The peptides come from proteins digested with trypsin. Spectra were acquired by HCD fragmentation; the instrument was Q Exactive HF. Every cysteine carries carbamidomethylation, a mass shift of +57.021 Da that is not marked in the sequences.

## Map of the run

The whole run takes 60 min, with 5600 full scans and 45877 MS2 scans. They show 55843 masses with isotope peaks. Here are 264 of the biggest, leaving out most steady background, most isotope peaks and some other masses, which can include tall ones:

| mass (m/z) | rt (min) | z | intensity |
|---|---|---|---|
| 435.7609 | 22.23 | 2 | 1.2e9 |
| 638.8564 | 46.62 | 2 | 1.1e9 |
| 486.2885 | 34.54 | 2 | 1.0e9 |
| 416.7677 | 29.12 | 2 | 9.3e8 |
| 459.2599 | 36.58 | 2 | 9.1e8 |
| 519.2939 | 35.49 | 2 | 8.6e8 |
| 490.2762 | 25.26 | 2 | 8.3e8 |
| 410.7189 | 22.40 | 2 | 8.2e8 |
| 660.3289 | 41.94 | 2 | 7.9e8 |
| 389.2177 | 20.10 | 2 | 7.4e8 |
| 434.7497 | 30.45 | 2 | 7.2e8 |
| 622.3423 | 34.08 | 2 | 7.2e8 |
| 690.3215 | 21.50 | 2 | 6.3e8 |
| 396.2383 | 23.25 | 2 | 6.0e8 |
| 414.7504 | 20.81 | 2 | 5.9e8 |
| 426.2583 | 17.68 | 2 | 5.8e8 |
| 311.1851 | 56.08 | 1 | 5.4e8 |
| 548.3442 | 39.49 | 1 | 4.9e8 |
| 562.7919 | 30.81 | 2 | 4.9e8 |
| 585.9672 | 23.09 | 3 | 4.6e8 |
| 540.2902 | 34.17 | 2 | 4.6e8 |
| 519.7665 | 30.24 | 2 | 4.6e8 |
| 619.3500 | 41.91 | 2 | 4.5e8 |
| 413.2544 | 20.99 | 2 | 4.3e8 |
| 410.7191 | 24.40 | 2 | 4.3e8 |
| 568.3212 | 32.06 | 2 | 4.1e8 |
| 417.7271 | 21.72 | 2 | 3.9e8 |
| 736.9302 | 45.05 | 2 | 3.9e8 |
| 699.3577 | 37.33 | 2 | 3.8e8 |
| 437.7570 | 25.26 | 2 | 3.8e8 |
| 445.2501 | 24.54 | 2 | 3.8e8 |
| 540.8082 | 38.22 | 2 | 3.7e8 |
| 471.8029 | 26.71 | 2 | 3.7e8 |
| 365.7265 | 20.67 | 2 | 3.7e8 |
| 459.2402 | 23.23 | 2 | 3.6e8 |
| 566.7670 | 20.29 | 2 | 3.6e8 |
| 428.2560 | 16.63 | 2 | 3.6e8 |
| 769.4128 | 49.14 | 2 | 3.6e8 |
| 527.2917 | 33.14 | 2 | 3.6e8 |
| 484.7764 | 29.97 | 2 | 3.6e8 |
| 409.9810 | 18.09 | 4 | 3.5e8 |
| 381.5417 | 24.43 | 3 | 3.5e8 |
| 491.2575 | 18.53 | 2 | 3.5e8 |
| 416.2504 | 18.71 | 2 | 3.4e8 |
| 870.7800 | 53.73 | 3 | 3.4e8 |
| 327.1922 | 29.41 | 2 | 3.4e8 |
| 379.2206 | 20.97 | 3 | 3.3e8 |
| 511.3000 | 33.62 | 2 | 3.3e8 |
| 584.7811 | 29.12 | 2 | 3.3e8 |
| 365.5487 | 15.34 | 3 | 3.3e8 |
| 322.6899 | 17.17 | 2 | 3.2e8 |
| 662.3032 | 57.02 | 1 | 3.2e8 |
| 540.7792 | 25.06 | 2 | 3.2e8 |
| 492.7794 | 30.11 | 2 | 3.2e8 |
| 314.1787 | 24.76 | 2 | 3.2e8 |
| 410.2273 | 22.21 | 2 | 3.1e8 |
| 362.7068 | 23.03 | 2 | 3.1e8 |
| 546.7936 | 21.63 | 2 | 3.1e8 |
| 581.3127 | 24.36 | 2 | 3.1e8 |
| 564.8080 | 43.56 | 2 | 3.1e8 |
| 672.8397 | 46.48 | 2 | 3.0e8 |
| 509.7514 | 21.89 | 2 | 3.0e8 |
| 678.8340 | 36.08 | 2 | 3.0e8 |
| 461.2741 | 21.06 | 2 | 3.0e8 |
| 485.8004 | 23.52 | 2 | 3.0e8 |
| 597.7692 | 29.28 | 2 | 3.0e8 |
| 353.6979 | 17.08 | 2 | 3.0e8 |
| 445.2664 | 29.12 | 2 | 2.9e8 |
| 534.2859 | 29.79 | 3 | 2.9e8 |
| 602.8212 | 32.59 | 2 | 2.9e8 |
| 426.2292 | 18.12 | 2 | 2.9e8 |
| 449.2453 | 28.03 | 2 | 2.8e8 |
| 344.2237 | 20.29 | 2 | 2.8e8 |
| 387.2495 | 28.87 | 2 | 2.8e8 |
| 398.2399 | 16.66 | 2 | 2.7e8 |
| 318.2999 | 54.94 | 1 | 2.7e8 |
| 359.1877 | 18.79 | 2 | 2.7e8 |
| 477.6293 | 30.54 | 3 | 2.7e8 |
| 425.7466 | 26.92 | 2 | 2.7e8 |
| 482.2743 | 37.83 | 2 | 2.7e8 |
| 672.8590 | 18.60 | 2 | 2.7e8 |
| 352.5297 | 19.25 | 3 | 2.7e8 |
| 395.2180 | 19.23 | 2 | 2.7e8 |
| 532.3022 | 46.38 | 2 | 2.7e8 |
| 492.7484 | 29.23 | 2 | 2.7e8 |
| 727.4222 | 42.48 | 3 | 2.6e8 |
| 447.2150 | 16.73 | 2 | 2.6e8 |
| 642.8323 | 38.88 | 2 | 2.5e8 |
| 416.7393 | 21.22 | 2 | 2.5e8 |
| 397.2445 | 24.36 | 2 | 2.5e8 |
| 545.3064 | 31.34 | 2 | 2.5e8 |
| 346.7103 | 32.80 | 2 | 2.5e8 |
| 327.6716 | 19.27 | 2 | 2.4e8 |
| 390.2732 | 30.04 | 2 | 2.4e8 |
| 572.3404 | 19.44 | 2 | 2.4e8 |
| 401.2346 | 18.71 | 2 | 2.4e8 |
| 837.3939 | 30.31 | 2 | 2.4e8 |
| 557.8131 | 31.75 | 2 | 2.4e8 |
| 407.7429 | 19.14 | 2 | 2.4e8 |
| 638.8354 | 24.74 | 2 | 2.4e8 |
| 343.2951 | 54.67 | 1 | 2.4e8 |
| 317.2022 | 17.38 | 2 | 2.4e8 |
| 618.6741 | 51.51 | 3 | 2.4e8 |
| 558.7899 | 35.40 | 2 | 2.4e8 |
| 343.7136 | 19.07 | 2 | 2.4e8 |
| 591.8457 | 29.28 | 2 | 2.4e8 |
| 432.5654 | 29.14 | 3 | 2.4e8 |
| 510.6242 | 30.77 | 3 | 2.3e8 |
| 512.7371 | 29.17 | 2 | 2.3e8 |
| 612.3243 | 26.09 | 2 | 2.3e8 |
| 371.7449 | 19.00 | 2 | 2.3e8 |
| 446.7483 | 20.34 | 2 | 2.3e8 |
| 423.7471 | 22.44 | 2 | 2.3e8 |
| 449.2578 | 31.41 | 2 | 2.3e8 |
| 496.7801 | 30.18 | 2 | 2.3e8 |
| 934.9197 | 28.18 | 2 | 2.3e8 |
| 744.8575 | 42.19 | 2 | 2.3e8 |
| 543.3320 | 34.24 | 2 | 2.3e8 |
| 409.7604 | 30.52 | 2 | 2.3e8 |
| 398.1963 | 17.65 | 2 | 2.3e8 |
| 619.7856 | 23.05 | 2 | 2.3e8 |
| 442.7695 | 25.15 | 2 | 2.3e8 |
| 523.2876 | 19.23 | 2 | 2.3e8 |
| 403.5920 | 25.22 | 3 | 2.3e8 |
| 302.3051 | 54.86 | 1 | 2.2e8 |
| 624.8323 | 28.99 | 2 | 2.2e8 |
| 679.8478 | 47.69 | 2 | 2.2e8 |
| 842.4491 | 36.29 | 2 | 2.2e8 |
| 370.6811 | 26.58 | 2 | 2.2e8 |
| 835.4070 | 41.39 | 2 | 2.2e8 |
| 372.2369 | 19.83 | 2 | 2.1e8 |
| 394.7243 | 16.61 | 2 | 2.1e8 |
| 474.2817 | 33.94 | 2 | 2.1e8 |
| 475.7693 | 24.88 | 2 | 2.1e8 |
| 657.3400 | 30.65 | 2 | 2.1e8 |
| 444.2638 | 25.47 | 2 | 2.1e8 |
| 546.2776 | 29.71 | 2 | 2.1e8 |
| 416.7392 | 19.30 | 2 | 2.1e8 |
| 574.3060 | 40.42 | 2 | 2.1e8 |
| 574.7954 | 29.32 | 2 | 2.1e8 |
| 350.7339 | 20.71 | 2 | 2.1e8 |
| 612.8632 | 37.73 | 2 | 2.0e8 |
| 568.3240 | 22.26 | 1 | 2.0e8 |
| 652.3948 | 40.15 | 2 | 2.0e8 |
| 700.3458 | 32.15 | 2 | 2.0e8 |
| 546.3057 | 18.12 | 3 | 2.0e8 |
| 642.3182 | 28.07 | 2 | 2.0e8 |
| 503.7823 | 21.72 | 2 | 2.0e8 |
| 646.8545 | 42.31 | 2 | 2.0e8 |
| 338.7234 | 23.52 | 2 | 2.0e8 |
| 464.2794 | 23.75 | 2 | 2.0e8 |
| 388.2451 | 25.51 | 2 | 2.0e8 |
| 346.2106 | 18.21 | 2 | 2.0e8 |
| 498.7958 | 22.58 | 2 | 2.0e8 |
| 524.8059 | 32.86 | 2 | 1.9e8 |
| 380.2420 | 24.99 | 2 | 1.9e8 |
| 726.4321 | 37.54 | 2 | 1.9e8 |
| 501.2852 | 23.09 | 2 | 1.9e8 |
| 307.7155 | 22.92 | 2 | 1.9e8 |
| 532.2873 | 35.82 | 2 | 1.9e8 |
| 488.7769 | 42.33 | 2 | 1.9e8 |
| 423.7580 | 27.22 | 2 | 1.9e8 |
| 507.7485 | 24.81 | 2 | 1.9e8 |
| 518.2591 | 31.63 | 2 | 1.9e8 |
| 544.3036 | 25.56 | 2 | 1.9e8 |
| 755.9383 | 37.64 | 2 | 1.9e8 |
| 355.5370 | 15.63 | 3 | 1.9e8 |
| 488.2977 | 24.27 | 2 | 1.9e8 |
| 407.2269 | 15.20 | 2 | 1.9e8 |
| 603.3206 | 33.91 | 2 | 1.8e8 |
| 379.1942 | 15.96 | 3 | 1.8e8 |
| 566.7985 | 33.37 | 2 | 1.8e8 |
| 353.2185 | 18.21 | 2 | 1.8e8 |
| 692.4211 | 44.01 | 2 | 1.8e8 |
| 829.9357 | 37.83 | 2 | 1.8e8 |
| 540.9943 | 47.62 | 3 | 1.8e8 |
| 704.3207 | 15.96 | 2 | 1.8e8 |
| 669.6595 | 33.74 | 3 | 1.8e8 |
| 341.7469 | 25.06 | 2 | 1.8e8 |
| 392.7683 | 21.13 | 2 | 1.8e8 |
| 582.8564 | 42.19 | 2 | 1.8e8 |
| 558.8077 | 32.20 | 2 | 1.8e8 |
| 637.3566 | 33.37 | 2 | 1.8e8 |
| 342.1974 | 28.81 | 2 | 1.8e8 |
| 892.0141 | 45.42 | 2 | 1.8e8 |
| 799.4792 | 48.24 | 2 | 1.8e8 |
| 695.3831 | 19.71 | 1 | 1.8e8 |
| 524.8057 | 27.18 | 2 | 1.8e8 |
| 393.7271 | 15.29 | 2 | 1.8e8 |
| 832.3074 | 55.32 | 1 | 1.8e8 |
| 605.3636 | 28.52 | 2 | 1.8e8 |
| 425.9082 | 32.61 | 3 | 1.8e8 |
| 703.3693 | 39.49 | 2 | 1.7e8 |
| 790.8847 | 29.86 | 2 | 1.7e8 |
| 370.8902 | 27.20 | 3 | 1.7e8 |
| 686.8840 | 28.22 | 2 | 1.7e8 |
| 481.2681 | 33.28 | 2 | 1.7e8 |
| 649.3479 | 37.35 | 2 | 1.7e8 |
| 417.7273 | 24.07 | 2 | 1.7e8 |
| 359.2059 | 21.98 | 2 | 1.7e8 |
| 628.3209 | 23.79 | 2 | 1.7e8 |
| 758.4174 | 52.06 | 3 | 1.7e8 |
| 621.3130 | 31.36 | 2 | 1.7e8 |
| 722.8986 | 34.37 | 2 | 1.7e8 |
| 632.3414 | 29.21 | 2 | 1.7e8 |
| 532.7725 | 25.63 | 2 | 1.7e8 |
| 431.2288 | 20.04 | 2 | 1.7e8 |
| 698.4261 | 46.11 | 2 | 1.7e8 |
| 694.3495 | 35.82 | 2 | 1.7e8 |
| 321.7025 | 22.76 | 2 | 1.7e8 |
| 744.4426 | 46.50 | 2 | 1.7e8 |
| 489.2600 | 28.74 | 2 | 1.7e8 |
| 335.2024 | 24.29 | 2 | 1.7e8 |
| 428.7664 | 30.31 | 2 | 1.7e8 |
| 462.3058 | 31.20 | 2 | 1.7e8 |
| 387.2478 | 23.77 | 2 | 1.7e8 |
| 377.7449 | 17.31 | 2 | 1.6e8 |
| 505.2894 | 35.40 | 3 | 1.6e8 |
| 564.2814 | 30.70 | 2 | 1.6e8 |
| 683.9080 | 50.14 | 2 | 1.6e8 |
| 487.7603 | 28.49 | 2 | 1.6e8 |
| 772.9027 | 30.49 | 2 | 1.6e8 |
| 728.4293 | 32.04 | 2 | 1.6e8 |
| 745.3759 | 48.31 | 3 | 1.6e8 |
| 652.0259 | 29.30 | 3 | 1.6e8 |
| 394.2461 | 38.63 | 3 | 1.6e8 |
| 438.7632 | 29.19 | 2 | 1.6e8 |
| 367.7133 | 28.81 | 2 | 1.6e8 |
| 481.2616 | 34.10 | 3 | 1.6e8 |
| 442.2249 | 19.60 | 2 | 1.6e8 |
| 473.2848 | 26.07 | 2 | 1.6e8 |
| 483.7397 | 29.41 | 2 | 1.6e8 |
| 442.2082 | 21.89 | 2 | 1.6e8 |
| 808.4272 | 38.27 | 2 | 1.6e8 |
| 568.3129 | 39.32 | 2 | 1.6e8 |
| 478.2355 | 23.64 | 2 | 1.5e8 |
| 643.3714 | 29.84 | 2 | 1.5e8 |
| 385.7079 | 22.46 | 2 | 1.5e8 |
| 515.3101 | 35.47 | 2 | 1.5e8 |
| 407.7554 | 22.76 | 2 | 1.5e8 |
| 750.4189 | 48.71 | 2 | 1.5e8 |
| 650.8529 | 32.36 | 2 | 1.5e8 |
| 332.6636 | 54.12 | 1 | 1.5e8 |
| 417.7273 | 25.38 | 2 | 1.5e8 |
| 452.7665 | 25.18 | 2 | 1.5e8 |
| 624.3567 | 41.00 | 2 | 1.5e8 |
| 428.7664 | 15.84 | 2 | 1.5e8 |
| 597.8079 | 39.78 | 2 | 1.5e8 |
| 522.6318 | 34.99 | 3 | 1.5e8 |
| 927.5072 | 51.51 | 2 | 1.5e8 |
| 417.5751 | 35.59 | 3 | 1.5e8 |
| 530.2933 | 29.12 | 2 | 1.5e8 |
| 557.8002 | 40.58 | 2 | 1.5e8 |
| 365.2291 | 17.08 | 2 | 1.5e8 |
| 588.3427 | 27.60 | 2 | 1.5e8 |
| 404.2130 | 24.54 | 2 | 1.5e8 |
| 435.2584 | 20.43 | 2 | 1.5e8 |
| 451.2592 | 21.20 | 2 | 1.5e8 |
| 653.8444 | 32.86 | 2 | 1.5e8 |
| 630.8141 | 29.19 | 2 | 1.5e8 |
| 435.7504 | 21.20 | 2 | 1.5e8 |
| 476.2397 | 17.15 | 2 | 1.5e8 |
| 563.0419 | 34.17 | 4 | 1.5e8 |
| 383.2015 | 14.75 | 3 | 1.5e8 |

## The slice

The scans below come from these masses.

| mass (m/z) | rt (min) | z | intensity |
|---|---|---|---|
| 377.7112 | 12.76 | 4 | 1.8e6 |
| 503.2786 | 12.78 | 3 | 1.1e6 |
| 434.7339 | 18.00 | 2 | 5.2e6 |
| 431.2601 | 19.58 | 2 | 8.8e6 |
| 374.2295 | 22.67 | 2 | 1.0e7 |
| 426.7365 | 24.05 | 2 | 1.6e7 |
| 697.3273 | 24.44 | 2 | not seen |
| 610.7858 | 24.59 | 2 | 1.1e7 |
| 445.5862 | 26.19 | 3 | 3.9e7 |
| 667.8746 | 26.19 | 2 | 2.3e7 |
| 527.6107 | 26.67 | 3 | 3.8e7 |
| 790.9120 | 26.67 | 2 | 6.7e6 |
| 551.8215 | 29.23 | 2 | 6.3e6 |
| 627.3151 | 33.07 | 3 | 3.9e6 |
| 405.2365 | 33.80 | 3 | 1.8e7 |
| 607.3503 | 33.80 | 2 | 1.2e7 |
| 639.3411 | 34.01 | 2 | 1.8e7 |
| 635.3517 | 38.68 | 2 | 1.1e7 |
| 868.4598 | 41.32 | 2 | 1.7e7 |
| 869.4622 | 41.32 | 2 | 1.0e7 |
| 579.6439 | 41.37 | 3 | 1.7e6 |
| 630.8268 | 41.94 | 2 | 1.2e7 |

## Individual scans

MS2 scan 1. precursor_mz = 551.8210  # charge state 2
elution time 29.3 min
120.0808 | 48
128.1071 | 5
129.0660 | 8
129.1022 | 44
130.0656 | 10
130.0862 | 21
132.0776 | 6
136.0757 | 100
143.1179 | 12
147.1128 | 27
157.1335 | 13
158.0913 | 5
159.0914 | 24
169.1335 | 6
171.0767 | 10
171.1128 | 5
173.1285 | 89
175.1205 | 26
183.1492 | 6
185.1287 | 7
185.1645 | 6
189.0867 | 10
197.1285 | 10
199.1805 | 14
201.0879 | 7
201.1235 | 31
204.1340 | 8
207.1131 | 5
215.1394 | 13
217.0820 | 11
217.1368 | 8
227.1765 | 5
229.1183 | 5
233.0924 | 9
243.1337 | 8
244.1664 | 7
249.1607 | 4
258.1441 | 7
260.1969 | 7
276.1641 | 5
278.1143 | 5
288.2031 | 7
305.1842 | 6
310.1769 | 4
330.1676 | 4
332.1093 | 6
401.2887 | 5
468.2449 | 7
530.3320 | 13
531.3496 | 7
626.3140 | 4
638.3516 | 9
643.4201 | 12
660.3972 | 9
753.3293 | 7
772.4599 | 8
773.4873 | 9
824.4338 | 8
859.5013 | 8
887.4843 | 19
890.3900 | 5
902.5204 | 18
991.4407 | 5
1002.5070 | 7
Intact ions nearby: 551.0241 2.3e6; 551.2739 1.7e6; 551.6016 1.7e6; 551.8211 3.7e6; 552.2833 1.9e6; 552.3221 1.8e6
Ion assignments: y1-H2O+ = 129.1022, y1-NH3+ = 130.0862, y1+ = 147.1128, a2+ = 173.1285, b2+ = 201.1235, y2+ = 260.1969, b3+ = 330.1676, y5+ = 531.3496, y6+ = 660.3972, y8+ = 902.5204
Possible sequences:
#1 TVEIEGITLK [0.99]

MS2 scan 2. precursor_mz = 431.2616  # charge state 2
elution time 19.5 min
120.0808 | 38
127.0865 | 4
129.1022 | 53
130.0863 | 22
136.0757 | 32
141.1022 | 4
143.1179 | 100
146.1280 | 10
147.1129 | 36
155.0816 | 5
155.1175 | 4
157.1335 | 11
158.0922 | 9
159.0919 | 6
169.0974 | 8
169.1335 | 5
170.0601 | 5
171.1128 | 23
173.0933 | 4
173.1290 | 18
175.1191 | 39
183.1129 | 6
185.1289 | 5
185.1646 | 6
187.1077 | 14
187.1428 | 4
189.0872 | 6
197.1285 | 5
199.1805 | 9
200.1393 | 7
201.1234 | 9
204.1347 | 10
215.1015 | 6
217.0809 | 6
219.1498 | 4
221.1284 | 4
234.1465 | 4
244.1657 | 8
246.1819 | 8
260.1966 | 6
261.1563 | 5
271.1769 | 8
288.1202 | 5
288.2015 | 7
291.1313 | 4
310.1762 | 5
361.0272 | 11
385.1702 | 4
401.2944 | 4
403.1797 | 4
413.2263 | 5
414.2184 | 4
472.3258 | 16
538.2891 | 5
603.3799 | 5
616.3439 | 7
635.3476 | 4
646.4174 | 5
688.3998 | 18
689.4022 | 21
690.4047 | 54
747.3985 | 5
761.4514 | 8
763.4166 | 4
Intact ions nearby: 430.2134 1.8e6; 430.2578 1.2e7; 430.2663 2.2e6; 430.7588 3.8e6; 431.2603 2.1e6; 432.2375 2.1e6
Ion assignments: a2+ = 143.1179, y1-NH3+ = 158.0922, b2+ = 171.1128, y1+ = 175.1191, y2-NH3+ = 271.1769, SEA internal = 288.1202, y2+ = 288.2015, y4+ = 472.3258, y6+ = 688.3998, y6+ 13C = 689.4022, y6+ 13C2 = 690.4047
Possible sequences:
#1 AVSEAIIR via the M+3 peak [0.98]

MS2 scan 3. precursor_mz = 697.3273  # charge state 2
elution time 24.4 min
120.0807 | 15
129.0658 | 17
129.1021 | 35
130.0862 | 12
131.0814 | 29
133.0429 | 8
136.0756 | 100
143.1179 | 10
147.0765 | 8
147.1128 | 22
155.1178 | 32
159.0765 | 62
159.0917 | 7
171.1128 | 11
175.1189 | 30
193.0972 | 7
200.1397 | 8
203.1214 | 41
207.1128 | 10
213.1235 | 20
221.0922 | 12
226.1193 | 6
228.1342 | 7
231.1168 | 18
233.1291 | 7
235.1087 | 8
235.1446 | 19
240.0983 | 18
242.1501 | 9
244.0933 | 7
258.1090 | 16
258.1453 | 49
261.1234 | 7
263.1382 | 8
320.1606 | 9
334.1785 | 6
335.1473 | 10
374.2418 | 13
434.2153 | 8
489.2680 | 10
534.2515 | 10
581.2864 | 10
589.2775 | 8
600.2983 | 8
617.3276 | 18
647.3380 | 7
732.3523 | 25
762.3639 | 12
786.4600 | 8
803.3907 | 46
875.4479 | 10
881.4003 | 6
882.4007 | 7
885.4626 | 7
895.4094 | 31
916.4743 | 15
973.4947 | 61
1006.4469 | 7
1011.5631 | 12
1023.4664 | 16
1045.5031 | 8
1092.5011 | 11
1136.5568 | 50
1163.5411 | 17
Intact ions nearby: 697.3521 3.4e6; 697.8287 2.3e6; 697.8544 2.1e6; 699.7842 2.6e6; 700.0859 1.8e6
Ion assignments: y1-H2O+ = 129.1021, y1-NH3+ = 130.0862, imm(C(cam)) = 133.0429, y1+ = 147.1128, a2+ = 203.1214, b2+ = 231.1168, y5+ = 534.2515, y6+ = 647.3380, y7+ = 762.3639, y8+ = 875.4479, y10+ = 1092.5011, y11+ = 1163.5411
Possible sequences:
#1 VMAGCLDINASDK [0.90]

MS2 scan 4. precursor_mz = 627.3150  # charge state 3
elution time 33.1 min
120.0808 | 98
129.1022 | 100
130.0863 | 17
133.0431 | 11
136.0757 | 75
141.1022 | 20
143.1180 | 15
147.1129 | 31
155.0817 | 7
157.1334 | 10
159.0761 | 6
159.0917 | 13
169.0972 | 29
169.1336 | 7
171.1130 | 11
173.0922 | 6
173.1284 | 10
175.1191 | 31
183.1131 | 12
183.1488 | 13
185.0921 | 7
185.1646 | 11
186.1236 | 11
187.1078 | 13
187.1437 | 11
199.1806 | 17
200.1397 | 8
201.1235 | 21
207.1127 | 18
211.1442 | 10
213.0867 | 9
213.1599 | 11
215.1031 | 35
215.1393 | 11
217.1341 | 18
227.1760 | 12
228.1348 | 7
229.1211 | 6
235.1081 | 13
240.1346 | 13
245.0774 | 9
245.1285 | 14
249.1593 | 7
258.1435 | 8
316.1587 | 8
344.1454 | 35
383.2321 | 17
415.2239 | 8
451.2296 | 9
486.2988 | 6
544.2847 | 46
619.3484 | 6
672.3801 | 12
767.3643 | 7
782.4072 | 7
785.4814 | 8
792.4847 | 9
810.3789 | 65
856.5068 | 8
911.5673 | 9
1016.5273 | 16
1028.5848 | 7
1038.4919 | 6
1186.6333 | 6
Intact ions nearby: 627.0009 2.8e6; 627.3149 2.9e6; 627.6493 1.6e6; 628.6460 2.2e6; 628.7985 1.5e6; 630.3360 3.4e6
Ion assignments: imm(F) = 120.0808, imm(C(cam)) = 133.0431, y1+ = 175.1191, a2+ = 217.1341, PAA internal = 240.1346, b2+ = 245.1285, y5+ = 544.2847, y6+ = 672.3801, y8+ = 856.5068, y9+ = 1016.5273, y11+ = 1186.6333
Possible sequences:
#1 FPAAFCGICALKPTGNR [0.90]

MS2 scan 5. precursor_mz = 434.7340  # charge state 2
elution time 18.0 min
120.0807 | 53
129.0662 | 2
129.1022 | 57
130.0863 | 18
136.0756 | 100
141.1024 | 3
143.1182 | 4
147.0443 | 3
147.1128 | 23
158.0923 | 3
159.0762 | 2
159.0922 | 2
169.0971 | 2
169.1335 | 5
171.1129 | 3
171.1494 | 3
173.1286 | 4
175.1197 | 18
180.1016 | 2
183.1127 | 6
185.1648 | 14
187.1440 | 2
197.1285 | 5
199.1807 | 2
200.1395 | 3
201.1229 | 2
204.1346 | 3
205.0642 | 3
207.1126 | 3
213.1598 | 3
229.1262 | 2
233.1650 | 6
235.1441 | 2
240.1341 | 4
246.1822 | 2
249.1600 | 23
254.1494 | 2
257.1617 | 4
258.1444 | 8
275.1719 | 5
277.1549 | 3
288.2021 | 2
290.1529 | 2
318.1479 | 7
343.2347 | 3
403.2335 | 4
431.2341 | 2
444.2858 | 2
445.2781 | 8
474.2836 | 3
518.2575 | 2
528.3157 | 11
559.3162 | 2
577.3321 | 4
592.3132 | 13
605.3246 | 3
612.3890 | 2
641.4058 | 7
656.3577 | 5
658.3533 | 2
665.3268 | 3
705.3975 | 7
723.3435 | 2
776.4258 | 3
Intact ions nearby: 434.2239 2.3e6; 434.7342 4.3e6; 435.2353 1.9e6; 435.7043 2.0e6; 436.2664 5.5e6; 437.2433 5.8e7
Ion assignments: y1-H2O+ = 129.1022, y1-NH3+ = 130.0863, imm(Y) = 136.0756, GL-CO internal = 143.1182, y1+ = 147.1128, GL internal = 171.1129, M[+15.9949]G internal = 205.0642, a2+ = 249.1600, y2-H2O+ = 257.1617, y2-NH3+ = 258.1444, y2+ = 275.1719, b2+ = 277.1549, LM[+15.9949]G internal = 318.1479, LM[+15.9949]GL internal = 431.2341, y4+ = 445.2781, y5-CH4SO+ = 528.3157, y5+ = 592.3132, b6-CH4SO+ = 658.3533, y6+ = 705.3975
Possible sequences:
#1 YLM[+15.9949]GLQK [0.98]

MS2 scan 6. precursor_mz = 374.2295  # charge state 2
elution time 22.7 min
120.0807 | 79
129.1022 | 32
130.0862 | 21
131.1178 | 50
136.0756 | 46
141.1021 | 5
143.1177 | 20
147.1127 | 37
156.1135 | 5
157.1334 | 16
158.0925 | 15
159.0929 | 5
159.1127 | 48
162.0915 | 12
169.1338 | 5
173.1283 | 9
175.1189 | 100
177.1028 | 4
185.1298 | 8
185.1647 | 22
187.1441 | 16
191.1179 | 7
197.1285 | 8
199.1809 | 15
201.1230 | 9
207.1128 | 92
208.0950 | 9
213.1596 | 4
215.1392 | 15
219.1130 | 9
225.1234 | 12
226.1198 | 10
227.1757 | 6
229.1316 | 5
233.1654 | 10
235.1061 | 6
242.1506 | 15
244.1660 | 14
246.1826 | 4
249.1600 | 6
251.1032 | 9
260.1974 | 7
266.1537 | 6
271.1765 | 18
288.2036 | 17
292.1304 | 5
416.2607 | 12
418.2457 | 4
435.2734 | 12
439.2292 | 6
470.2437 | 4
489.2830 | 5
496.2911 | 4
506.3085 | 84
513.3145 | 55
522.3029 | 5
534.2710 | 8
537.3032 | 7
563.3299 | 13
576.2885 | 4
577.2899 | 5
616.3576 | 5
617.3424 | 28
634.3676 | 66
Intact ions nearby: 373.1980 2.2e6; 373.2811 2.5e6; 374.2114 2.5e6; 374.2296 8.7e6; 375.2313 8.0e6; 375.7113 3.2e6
Ion assignments: imm(F) = 120.0807, a2+ = 157.1334, y1-NH3+ = 158.0925, y1+ = 175.1189, b2+ = 185.1298, y2-NH3+ = 229.1316, b3+ = 242.1506, y4-NH3+ = 489.2830, y4+ = 506.3085, y5+ = 563.3299, y6-NH3+ = 617.3424, y6+ = 634.3676
Possible sequences:
#1 IAGFIAR [0.90]

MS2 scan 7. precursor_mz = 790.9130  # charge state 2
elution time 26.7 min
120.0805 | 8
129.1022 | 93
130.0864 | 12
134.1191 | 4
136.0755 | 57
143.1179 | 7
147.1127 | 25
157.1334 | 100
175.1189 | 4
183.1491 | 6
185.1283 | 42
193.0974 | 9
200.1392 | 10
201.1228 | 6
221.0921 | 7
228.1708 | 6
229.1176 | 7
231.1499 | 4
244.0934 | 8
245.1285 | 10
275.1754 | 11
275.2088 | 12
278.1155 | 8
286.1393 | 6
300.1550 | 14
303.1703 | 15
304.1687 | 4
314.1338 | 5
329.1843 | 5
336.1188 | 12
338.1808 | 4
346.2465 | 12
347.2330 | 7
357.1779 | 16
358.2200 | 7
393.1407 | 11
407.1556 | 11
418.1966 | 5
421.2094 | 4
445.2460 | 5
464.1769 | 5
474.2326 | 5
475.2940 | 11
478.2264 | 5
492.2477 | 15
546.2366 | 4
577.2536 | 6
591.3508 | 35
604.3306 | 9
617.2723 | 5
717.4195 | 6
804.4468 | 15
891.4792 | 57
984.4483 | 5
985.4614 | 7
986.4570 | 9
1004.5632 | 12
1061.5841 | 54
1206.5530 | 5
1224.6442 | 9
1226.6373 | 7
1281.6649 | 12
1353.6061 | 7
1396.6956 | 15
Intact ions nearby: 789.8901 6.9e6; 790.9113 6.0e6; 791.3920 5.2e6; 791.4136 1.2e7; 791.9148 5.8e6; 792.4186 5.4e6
Ion assignments: y1-H2O+ = 129.1022, y1-NH3+ = 130.0864, imm(Y) = 136.0755, y1+ = 147.1127, a2+ = 157.1334, b2+ = 185.1283, GY-CO internal = 193.0974, AK internal = 200.1392, IS internal = 201.1228, GY internal = 221.0921, LD internal = 229.1176, y2+ = 275.2088, GYG internal = 278.1155, LDG internal = 286.1393, b3+ = 300.1550, a4+ = 329.1843, DGY internal = 336.1188, y3+ = 346.2465, b4+ = 357.1779, DGYG internal = 393.1407, YGIS internal = 421.2094, y4+ = 475.2940, b6+ = 577.2536, y5+ = 604.3306, y6+ = 717.4195, y7+ = 804.4468, y8+ = 891.4792, y9+ = 1004.5632, y10+ = 1061.5841, y11+ = 1224.6442, y12+ = 1281.6649, y13+ = 1396.6956
Possible sequences:
#1 ALDGYGISSLEEAKK [0.99]

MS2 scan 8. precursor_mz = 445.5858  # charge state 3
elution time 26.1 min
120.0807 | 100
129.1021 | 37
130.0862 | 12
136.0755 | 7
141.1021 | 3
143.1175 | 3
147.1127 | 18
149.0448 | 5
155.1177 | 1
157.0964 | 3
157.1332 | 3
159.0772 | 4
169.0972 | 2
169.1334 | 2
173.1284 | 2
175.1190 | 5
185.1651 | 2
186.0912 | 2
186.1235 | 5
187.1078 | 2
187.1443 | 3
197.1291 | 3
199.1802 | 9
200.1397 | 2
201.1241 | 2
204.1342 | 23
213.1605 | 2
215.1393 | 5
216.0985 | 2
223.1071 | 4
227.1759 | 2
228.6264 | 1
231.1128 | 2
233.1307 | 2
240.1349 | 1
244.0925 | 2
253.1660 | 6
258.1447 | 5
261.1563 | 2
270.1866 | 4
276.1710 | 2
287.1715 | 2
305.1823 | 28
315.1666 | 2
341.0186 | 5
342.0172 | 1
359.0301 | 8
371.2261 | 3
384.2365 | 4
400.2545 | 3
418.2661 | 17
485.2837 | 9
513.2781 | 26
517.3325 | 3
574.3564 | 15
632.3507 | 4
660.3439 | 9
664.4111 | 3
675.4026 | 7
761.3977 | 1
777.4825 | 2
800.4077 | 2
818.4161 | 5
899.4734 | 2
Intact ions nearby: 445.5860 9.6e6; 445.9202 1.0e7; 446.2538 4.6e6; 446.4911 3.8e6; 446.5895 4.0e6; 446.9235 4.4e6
Ion assignments: imm(F) = 120.0807, y1-H2O+ = 129.1021, y1-NH3+ = 130.0862, y1+ = 147.1127, GV internal = 157.0964, TG internal = 159.0772, VL-CO internal = 185.1651, y2-H2O+ = 186.1235, y2-NH3+ = 187.1078, LT-CO internal = 187.1443, LT-H2O internal = 197.1291, y4-NH3++ = 201.1241, y2+ = 204.1342, VL internal = 213.1605, LT internal = 215.1393, NE-CO internal = 216.0985, TGV-H2O internal = 240.1349, NE internal = 244.0925, b2-NH3+ = 253.1660, TGV internal = 258.1447, y3-H2O+ = 287.1715, y3+ = 305.1823, TGVL internal = 371.2261, b3+ = 384.2365, y4-H2O+ = 400.2545, y4+ = 418.2661, a4+ = 485.2837, b4+ = 513.2781, y5+ = 517.3325, y6+ = 574.3564, a5+ = 632.3507, b5+ = 660.3439, y7+ = 675.4026, b6+ = 761.3977, b7-H2O+ = 800.4077, b7+ = 818.4161, b8-H2O+ = 899.4734
Possible sequences:
#1 LRNEFTGVLTGK [0.99]

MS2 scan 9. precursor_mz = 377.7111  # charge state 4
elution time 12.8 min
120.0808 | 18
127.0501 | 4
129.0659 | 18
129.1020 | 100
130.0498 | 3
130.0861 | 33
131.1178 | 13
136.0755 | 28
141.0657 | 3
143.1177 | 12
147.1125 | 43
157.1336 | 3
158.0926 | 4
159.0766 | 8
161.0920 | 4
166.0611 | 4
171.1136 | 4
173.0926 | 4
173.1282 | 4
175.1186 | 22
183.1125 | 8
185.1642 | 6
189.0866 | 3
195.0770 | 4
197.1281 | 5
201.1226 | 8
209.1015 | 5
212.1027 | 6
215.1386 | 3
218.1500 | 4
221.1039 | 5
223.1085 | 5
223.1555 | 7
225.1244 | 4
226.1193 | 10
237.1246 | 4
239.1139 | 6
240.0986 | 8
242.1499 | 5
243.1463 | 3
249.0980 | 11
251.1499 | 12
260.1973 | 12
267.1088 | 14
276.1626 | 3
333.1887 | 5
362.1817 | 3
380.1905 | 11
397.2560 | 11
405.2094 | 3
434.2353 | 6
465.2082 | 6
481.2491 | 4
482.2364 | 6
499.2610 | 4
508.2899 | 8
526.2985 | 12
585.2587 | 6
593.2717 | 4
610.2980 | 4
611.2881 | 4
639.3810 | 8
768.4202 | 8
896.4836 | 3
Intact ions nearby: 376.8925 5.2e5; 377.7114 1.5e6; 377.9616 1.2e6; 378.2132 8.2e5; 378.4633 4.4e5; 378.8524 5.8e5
Ion assignments: y1-H2O+ = 129.1020, y1-NH3+ = 130.0861, y1+ = 147.1125, b2-NH3+ = 225.1244, b2+ = 242.1499, y2+ = 260.1973, IEH-H2O internal = 362.1817, IEH internal = 380.1905, y3+ = 397.2560, QQNK internal = 499.2610, y4-H2O+ = 508.2899, y4+ = 526.2985, y5+ = 639.3810, y6+ = 768.4202, y7+ = 896.4836
Possible sequences:
#1 IQQNKQEIEHLK [0.99]

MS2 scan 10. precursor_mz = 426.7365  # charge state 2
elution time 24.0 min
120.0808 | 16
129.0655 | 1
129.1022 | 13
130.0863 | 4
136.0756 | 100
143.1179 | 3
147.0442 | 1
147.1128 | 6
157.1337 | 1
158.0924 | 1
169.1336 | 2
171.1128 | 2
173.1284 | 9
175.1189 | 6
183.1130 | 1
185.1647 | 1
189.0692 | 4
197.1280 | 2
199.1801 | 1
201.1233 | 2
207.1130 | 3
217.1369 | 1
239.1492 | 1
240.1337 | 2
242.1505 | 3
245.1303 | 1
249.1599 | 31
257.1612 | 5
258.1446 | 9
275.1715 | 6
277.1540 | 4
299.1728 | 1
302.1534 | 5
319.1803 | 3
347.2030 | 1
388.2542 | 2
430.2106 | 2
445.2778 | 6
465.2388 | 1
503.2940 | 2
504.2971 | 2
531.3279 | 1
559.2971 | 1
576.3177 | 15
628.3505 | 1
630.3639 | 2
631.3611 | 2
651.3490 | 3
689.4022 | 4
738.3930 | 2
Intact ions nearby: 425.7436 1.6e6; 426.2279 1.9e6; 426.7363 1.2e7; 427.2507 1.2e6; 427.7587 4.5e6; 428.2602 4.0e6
Against scan 5, the neutral mass is about 16.00 Da lighter. The peaks in common include that scan's b2+, y1+, y2+ and y4+. Moved by the same mass: that scan's y5+ to 576.3177, y6+ to 689.4022.
Ion assignments: y1-H2O+ = 129.1022, y1-NH3+ = 130.0863, imm(Y) = 136.0756, GL-CO internal = 143.1179, y1+ = 147.1128, GL internal = 171.1128, MG internal = 189.0692, LM-CO internal = 217.1369, LQ internal = 242.1505, LM internal = 245.1303, a2+ = 249.1599, y2-H2O+ = 257.1612, y2-NH3+ = 258.1446, y2+ = 275.1715, b2+ = 277.1540, GLQ internal = 299.1728, LMG internal = 302.1534, y3+ = 388.2542, MGLQ internal = 430.2106, y4+ = 445.2778, y5-NH3+ = 559.2971, y5+ = 576.3177, y6+ = 689.4022
Possible sequences:
#1 YLMGLQK [0.99]

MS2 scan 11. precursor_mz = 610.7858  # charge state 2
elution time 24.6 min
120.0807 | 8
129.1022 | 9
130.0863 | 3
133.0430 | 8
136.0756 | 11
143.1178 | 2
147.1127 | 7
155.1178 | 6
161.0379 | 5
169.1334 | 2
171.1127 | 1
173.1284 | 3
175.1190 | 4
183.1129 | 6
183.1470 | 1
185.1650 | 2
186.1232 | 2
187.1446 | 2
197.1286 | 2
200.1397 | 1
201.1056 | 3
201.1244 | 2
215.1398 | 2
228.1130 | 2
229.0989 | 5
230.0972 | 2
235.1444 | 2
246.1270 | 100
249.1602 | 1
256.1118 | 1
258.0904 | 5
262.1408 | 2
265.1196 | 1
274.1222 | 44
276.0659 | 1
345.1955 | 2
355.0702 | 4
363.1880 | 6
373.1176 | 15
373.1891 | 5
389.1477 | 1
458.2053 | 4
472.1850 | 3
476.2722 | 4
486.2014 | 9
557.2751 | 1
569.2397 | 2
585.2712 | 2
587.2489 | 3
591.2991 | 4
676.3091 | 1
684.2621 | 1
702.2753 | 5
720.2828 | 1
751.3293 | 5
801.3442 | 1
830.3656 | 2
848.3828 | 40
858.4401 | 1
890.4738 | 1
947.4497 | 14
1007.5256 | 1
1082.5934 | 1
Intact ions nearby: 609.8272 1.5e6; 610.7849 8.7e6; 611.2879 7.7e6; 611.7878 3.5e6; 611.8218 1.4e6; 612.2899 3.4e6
Ion assignments: y1-H2O+ = 129.1022, y1-NH3+ = 130.0863, a1+ = 133.0430, y1+ = 147.1127, VP-CO internal = 169.1334, IT-CO internal = 187.1446, VP internal = 197.1286, IT internal = 215.1398, PC-CO internal = 230.0972, a2+ = 246.1270, b2-H2O+ = 256.1118, PC internal = 258.0904, y2+ = 262.1408, b2+ = 274.1222, CD internal = 276.0659, a3+ = 345.1955, y3+ = 363.1880, PCD internal = 373.1176, b3+ = 373.1891, CDI internal = 389.1477, VPCD internal = 472.1850, y4+ = 476.2722, PCDI internal = 486.2014, PCDIT internal = 587.2489, y5+ = 591.2991, PCDITD internal = 702.2753, y6+ = 751.3293, y7-H2O+ = 830.3656, y7+ = 848.3828, y8+ = 947.4497
Possible sequences:
#1 CIVPCDITDK [0.99]

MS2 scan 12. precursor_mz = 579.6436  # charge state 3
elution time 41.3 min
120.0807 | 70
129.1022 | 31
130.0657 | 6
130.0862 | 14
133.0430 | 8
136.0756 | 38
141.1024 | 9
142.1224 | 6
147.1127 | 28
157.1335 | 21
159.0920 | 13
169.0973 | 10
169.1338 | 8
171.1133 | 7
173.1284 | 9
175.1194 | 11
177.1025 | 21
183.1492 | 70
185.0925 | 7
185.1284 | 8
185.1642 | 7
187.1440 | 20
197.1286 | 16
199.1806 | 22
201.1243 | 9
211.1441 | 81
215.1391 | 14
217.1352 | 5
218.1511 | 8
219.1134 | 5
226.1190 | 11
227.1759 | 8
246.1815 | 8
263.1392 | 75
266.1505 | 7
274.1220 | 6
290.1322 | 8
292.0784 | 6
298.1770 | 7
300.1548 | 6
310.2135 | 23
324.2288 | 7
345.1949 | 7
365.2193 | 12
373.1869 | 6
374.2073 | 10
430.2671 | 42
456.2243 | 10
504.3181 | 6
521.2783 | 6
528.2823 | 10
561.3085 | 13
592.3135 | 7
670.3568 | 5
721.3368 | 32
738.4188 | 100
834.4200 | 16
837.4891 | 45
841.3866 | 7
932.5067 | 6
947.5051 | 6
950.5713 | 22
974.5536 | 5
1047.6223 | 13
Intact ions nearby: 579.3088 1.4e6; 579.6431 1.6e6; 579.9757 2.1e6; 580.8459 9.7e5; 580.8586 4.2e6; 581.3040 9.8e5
Ion assignments: imm(F) = 120.0807, y1-H2O+ = 129.1022, y1-NH3+ = 130.0862, imm(C(cam)) = 133.0430, y1+ = 147.1127, a2+ = 187.1440, b2-H2O+ = 197.1286, b2+ = 215.1391, PAG internal = 226.1190, y2+ = 246.1815, b3-H2O+ = 298.1770, TTP internal = 300.1548, PAGF internal = 373.1869, y4+ = 430.2671, y5+ = 561.3085, b7-H2O+ = 670.3568, y6+ = 721.3368, y7+ = 834.4200, y8+ = 947.5051
Possible sequences:
#1 LTTPAGFTLICMPSVK via the M+1 peak [0.99]

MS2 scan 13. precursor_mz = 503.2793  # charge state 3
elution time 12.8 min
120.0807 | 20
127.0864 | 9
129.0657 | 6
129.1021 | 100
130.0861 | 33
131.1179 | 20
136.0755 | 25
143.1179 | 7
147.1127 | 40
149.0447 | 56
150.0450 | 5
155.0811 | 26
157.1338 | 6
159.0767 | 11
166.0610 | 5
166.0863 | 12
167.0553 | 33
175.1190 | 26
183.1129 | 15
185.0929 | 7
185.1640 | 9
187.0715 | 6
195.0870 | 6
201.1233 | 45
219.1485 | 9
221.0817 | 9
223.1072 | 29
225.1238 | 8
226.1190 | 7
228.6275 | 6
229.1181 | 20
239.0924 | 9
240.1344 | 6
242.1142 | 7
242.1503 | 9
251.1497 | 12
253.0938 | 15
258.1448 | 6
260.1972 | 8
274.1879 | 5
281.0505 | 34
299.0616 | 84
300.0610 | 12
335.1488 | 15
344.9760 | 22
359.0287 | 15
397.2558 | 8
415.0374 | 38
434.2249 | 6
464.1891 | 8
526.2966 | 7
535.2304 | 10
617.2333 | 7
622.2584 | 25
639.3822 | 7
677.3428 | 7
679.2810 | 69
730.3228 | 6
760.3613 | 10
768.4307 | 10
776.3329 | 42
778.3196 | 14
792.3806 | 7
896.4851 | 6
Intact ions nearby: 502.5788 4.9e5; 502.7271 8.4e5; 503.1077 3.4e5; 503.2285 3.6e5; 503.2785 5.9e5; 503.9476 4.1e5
The same neutral mass as scan 9, at another charge and at about the same time. Recurring here: scan 9's b2+, y1+, y2+, y3+, y4+, y5+, y6+ and y7+.
Ion assignments: y1-H2O+ = 129.1021, y1-NH3+ = 130.0861, y1+ = 147.1127, b2-NH3+ = 225.1238, b2+ = 242.1503, y2+ = 260.1972, y3+ = 397.2558, y4+ = 526.2966, y5+ = 639.3822, y6+ = 768.4307, y7+ = 896.4851
Possible sequences:
#1 IQQNKQEIEHLK [0.90]
Another precursor seems to contribute: LDPGSAECR, charge 2, m/z 502.73; its peaks: y1+ = 175.1190, b2+ = 229.1181, y2+ = 335.1488, y3+ = 464.1891, y4+ = 535.2304, y5+ = 622.2584, y6+ = 679.2810, y7+ = 776.3329

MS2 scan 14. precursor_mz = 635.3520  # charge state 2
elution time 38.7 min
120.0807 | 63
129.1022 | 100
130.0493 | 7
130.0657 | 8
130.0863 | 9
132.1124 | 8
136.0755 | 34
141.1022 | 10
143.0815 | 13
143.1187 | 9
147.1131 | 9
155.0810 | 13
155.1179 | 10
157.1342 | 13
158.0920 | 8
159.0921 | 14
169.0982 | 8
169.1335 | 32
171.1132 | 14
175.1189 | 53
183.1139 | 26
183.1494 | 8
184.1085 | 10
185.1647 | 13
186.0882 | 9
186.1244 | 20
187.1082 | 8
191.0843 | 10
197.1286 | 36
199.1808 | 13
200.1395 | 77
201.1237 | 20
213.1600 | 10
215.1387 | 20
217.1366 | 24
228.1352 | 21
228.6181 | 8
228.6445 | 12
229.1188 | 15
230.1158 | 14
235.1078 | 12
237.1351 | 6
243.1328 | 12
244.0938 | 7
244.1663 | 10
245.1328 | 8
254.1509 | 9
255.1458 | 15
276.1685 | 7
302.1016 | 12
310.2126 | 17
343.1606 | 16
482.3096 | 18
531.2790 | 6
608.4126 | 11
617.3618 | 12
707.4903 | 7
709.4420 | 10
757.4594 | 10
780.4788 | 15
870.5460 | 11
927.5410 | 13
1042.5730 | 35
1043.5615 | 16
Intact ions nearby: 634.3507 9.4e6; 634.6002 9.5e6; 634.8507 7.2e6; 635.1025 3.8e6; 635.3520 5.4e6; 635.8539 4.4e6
Ion assignments: imm(F) = 120.0807, y1-NH3+ = 158.0920, y1+ = 175.1189, a2+ = 200.1395, b2+ = 228.1352, y2-NH3+ = 255.1458, b3+ = 343.1606, y4+ = 482.3096, y6+ = 709.4420, y7+ = 780.4788, y8+ = 927.5410, y9+ = 1042.5730
Possible sequences:
#1 NIDFANLPLPR [0.90]

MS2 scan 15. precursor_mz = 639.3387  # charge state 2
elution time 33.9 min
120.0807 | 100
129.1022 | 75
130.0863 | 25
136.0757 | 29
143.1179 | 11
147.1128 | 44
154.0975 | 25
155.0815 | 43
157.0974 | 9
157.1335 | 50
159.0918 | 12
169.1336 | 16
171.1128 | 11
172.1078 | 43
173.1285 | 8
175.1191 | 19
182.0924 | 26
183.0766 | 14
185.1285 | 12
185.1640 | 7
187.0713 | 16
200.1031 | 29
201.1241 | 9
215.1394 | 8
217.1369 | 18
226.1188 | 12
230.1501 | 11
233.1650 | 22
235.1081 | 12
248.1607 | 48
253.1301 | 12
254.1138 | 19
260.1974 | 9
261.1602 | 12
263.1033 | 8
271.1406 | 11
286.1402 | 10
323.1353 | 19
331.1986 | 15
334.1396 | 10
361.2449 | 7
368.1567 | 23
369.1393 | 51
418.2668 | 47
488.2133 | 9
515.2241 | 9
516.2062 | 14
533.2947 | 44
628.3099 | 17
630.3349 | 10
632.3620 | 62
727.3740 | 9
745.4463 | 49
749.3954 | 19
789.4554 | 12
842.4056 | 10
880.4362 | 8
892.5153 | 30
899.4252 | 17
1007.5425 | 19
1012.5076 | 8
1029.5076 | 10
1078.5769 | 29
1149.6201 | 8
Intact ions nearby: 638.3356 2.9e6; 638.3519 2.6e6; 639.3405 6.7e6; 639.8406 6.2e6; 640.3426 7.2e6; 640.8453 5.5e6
Ion assignments: imm(F) = 120.0807, y1-H2O+ = 129.1022, y1-NH3+ = 130.0863, GL-CO internal = 143.1179, y1+ = 147.1128, GL internal = 171.1128, a2+ = 172.1078, b2-H2O+ = 182.0924, b2-NH3+ = 183.0766, AD internal = 187.0713, b2+ = 200.1031, LT internal = 215.1394, y2-H2O+ = 230.1501, FL-CO internal = 233.1650, DF-CO internal = 235.1081, y2+ = 248.1607, b3-H2O+ = 253.1301, b3-NH3+ = 254.1138, FL internal = 261.1602, DF internal = 263.1033, b3+ = 271.1406, DGL internal = 286.1402, ADF internal = 334.1396, y3+ = 361.2449, b4-H2O+ = 368.1567, b4-NH3+ = 369.1393, y4+ = 418.2668, b5-H2O+ = 515.2241, b5-NH3+ = 516.2062, y5+ = 533.2947, b6-H2O+ = 628.3099, precursor-H2O++ = 630.3349, y6+ = 632.3620, b7-H2O+ = 727.3740, y7+ = 745.4463, b8-H2O+ = 842.4056, y8+ = 892.5153, b9-H2O+ = 899.4252, y9+ = 1007.5425, b10-H2O+ = 1012.5076, y10+ = 1078.5769, y11+ = 1149.6201
Possible sequences:
#1 QAADFLVDGLTK [0.99]

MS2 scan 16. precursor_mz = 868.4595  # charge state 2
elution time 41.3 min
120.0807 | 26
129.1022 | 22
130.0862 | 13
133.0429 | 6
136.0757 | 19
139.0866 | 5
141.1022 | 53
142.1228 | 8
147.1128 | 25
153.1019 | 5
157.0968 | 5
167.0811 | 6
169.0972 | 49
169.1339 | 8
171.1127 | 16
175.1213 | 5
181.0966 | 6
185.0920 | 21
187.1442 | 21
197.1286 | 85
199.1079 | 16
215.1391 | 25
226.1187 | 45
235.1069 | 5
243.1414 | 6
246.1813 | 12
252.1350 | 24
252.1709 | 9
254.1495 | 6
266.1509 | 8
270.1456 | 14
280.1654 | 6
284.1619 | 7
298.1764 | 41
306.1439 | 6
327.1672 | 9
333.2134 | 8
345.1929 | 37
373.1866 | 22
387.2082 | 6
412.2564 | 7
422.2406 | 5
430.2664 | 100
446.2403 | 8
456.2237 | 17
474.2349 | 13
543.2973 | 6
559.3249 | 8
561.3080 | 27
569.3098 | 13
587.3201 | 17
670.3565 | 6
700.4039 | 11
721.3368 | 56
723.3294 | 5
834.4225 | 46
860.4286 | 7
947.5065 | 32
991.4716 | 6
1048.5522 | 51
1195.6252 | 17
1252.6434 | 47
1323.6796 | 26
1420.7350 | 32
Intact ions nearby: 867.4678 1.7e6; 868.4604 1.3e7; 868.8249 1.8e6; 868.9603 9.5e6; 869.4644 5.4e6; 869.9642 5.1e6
Ion assignments: imm(F) = 120.0807, y1-H2O+ = 129.1022, y1-NH3+ = 130.0862, imm(C(cam)) = 133.0429, PA-CO internal = 141.1022, y1+ = 147.1128, PS-CO internal = 157.0968, PS-H2O internal = 167.0811, PA internal = 169.0972, TP-CO internal = 171.1127, TP-H2O internal = 181.0966, PS internal = 185.0920, a2+ = 187.1442, b2-H2O+ = 197.1286, TP internal = 199.1079, b2+ = 215.1391, PAG internal = 226.1187, y2+ = 246.1813, TPA-H2O internal = 252.1350, PSV-H2O internal = 266.1509, TPA internal = 270.1456, PSV internal = 284.1619, b3-H2O+ = 298.1764, GFT internal = 306.1439, TPAG internal = 327.1672, y3+ = 333.2134, PAGF internal = 373.1866, LIC internal = 387.2082, y4-H2O+ = 412.2564, y4+ = 430.2664, PAGFT internal = 474.2349, y5-H2O+ = 543.2973, y5+ = 561.3080, PAGFTL internal = 587.3201, b7-H2O+ = 670.3565, y6+ = 721.3368, y7+ = 834.4225, y8+ = 947.5065, y9+ = 1048.5522, y10+ = 1195.6252, y11+ = 1252.6434, y12+ = 1323.6796, y13+ = 1420.7350
Possible sequences:
#1 LTTPAGFTLICMPSVK [0.99]

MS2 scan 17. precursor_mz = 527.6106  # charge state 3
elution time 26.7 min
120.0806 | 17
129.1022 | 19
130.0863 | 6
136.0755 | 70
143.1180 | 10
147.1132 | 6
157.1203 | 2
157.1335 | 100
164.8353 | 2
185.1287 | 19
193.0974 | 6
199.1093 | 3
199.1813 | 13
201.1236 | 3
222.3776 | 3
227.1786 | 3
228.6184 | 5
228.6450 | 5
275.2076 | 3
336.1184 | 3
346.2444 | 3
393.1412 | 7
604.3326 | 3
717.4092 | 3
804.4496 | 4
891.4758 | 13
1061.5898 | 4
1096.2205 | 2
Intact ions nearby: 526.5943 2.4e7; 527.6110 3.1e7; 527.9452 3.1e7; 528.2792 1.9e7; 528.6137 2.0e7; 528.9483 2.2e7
Same neutral mass as scan 7, in a different charge state and at about the same time. The peaks in common include that scan's y1+, y2+, y3+, y5+, y6+, y7+, y8+ and y10+.
Ion assignments: y1-H2O+ = 129.1022, y1-NH3+ = 130.0863, imm(Y) = 136.0755, y1+ = 147.1132, a2+ = 157.1335, b2+ = 185.1287, IS internal = 201.1236, y2+ = 275.2076, DGY internal = 336.1184, y3+ = 346.2444, DGYG internal = 393.1412, y5+ = 604.3326, y6+ = 717.4092, y7+ = 804.4496, y8+ = 891.4758, y10+ = 1061.5898
Possible sequences:
#1 ALDGYGISSLEEAKK [0.99]

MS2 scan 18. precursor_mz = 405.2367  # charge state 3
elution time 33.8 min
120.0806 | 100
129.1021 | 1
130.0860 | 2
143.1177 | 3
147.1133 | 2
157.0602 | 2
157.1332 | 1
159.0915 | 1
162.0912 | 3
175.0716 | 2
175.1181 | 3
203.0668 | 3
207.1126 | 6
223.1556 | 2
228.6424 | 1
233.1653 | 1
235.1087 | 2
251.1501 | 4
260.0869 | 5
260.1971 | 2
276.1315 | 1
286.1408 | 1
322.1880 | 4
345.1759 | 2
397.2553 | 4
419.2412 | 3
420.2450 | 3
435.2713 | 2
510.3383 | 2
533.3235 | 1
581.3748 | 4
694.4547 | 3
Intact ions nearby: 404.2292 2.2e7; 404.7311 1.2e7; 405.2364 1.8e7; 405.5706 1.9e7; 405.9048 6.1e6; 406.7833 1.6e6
Ion assignments: imm(F) = 120.0806, y1-H2O+ = 129.1021, y1-NH3+ = 130.0860, y1+ = 147.1133, SD-CO internal = 175.0716, SD internal = 203.0668, a2+ = 207.1126, LH-CO internal = 223.1556, b2+ = 235.1087, LH internal = 251.1501, SDG internal = 260.0869, y2+ = 260.1971, DGL internal = 286.1408, ALH internal = 322.1880, y3+ = 397.2553, LALH internal = 435.2713, y4+ = 510.3383, y5+ = 581.3748, y6+ = 694.4547
Possible sequences:
#1 FSDGLLALHLK [0.99]

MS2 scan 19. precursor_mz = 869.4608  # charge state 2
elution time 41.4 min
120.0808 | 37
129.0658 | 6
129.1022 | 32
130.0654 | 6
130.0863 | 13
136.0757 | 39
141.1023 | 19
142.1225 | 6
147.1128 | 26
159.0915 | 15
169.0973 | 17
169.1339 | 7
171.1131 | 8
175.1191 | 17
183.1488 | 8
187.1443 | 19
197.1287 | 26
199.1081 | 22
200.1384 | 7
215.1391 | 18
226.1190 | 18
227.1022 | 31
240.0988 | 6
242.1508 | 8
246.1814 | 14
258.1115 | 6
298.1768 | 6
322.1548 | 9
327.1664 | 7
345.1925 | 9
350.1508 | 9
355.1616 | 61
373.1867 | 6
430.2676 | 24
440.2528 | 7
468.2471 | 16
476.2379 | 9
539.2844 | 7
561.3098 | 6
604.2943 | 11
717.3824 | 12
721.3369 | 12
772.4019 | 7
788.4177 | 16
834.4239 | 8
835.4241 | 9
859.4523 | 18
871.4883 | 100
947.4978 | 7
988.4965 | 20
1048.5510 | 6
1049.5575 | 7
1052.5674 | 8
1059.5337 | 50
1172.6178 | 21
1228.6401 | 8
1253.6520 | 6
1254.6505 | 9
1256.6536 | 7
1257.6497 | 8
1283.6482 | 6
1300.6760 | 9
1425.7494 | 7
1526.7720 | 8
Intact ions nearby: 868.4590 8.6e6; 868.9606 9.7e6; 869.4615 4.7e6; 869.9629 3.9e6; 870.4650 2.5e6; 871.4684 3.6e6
Ion assignments: imm(F) = 120.0808, y1-H2O+ = 129.1022, y1-NH3+ = 130.0863, y1+ = 147.1128, a2+ = 187.1443, b2-H2O+ = 197.1287, b2+ = 215.1391, PAG internal = 226.1190, y2+ = 246.1814, b3-H2O+ = 298.1768, TPAG internal = 327.1664, PAGF internal = 373.1867, y4+ = 430.2676, y5+ = 561.3098, y6+ = 721.3369, y7+ = 834.4239, y7+ 13C = 835.4241, precursor-H2O++ = 859.4523, y8+ = 947.4978, y9+ = 1048.5510, y9+ 13C = 1049.5575
Possible sequences:
#1 LTTPAGFTLICMPSVK via the M+2 peak [0.99]

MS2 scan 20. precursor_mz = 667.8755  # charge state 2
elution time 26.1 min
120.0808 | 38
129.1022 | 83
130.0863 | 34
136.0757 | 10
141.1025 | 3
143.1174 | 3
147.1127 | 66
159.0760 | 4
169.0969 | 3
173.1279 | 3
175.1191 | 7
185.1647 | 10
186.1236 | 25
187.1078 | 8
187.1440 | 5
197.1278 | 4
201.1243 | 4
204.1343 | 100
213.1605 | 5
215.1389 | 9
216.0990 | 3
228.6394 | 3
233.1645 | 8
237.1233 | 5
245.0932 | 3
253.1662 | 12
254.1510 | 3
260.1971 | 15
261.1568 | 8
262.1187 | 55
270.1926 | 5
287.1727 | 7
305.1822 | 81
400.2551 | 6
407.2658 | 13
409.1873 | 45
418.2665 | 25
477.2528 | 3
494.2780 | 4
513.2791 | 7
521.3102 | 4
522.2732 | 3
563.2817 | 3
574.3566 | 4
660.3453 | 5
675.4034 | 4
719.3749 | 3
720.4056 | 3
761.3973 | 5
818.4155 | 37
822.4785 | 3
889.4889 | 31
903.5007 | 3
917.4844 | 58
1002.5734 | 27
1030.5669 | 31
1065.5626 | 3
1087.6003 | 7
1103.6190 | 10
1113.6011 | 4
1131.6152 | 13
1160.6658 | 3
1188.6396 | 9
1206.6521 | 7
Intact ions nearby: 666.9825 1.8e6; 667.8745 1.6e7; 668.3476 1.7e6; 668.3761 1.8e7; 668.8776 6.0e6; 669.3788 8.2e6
Same neutral mass as scan 8, in a different charge state and at about the same time. Shared peaks include scan 8's b6+, b7+, y1+, y2+, y3+, y4+, y6+ and y7+.
Ion assignments: imm(F) = 120.0808, y1-H2O+ = 129.1022, y1-NH3+ = 130.0863, y1+ = 147.1127, TG internal = 159.0760, VL-CO internal = 185.1647, y2-H2O+ = 186.1236, y2-NH3+ = 187.1078, LT-CO internal = 187.1440, LT-H2O internal = 197.1278, y2+ = 204.1343, VL internal = 213.1605, LT internal = 215.1389, b2-NH3+ = 253.1662, b2+ = 270.1926, y3-H2O+ = 287.1727, y3+ = 305.1822, y4-H2O+ = 400.2551, y4+ = 418.2665, b4+ = 513.2791, y6+ = 574.3566, b5+ = 660.3453, y7+ = 675.4034, b6+ = 761.3973, b7+ = 818.4155, y8+ = 822.4785, a8+ = 889.4889, b8+ = 917.4844, a9+ = 1002.5734, b9+ = 1030.5669, y10+ = 1065.5626, a10+ = 1103.6190, b10-H2O+ = 1113.6011, b10+ = 1131.6152, b11+ = 1188.6396
Possible sequences:
#1 LRNEFTGVLTGK [0.99]

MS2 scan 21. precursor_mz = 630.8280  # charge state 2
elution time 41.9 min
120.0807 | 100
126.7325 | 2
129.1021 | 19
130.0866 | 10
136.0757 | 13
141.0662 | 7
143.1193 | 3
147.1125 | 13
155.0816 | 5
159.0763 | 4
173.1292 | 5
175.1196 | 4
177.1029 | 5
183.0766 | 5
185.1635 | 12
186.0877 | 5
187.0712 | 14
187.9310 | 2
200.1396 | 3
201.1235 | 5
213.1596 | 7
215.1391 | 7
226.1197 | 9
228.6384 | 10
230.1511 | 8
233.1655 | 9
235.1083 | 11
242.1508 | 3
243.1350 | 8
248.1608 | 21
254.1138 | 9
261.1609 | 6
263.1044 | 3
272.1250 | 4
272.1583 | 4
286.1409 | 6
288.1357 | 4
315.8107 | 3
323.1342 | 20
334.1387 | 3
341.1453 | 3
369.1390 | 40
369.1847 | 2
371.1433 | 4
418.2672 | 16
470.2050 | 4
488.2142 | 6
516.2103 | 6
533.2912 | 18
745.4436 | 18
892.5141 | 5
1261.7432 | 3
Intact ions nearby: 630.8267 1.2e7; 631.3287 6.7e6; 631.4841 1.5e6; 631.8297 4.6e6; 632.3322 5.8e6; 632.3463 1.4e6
Compared with scan 15, this peptide measures about 17.02 Da lighter. Shared peaks include scan 15's y1+, y2+, y4+, y5+, y7+ and y8+. Shifted by that mass: scan 15's b2+ to 183.0766, b3+ to 254.1138.
Ion assignments: imm(F) = 120.0807, y1-H2O+ = 129.1021, y1-NH3+ = 130.0866, y1+ = 147.1125, a2+ = 155.0816, AD-CO internal = 159.0763, b2+ = 183.0766, LV-CO internal = 185.1635, AD internal = 187.0712, LV internal = 213.1596, LT internal = 215.1391, a3+ = 226.1197, y2-H2O+ = 230.1511, FL-CO internal = 233.1655, DF-CO internal = 235.1083, y2+ = 248.1608, b3+ = 254.1138, FL internal = 261.1609, DF internal = 263.1044, VDG internal = 272.1250, GLT internal = 272.1583, DGL internal = 286.1409, ADF internal = 334.1387, a4+ = 341.1453, b4+ = 369.1390, y4+ = 418.2672, a5+ = 488.2142, b5+ = 516.2103, y5+ = 533.2912, y7+ = 745.4436, y8+ = 892.5141
Possible sequences:
#1 [-17.0265]-QAADFLVDGLTK [0.99]

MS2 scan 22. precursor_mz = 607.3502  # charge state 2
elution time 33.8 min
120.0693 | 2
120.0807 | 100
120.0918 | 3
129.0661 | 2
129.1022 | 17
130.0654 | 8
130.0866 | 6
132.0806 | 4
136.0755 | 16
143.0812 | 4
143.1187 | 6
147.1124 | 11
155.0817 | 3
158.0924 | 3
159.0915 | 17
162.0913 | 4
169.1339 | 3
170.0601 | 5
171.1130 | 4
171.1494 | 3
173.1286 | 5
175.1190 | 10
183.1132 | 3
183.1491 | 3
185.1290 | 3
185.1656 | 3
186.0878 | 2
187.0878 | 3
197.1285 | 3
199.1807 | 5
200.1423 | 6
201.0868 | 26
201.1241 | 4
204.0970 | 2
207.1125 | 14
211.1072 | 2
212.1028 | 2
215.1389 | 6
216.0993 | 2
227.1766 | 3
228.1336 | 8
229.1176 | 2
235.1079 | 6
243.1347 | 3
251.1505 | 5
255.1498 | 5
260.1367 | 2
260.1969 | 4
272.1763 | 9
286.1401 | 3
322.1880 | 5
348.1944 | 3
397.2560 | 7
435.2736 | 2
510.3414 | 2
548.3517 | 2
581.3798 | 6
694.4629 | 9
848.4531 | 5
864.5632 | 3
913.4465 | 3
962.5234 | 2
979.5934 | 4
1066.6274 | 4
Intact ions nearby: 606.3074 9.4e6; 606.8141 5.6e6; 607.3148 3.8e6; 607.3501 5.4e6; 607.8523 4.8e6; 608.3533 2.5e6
The same neutral mass as scan 18, at another charge and at about the same time. Shared peaks include scan 18's b2+, y1+, y2+, y3+, y4+, y5+ and y6+.
Ion assignments: imm(F) = 120.0807, y1-H2O+ = 129.1022, y1-NH3+ = 130.0866, GL-CO internal = 143.1187, y1+ = 147.1124, GL internal = 171.1130, LA internal = 185.1290, LL-CO internal = 199.1807, a2+ = 207.1125, LL internal = 227.1766, b2+ = 235.1079, LH internal = 251.1505, y2+ = 260.1969, DGL internal = 286.1401, ALH internal = 322.1880, y3+ = 397.2560, LALH internal = 435.2736, y4+ = 510.3414, y5+ = 581.3798, y6+ = 694.4629, y8+ = 864.5632, y9+ = 979.5934, y10+ = 1066.6274
Possible sequences:
#1 FSDGLLALHLK [0.99]

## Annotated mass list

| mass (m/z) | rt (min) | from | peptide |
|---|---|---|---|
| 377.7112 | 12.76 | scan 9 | IQQNKQEIEHLK |
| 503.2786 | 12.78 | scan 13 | IQQNKQEIEHLK |
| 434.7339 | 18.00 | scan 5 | YLM[+15.9949]GLQK |
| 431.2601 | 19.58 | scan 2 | AVSEAIIR via the M+3 peak |
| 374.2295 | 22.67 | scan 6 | IAGFIAR |
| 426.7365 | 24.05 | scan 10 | YLMGLQK |
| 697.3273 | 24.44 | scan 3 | VMAGCLDINASDK |
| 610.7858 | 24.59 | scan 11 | CIVPCDITDK |
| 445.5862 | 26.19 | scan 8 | LRNEFTGVLTGK |
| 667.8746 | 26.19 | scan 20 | LRNEFTGVLTGK |
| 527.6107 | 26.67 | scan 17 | ALDGYGISSLEEAKK |
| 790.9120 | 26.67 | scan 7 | ALDGYGISSLEEAKK |
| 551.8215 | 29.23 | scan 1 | TVEIEGITLK |
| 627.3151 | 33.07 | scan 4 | FPAAFCGICALKPTGNR |
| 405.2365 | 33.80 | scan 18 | FSDGLLALHLK |
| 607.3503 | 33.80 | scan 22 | FSDGLLALHLK |
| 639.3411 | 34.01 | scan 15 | QAADFLVDGLTK |
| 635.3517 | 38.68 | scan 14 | NIDFANLPLPR |
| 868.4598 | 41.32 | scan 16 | LTTPAGFTLICMPSVK |
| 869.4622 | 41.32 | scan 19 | LTTPAGFTLICMPSVK via the M+2 peak |
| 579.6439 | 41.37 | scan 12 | LTTPAGFTLICMPSVK via the M+1 peak |
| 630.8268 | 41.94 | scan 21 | [-17.0265]-QAADFLVDGLTK |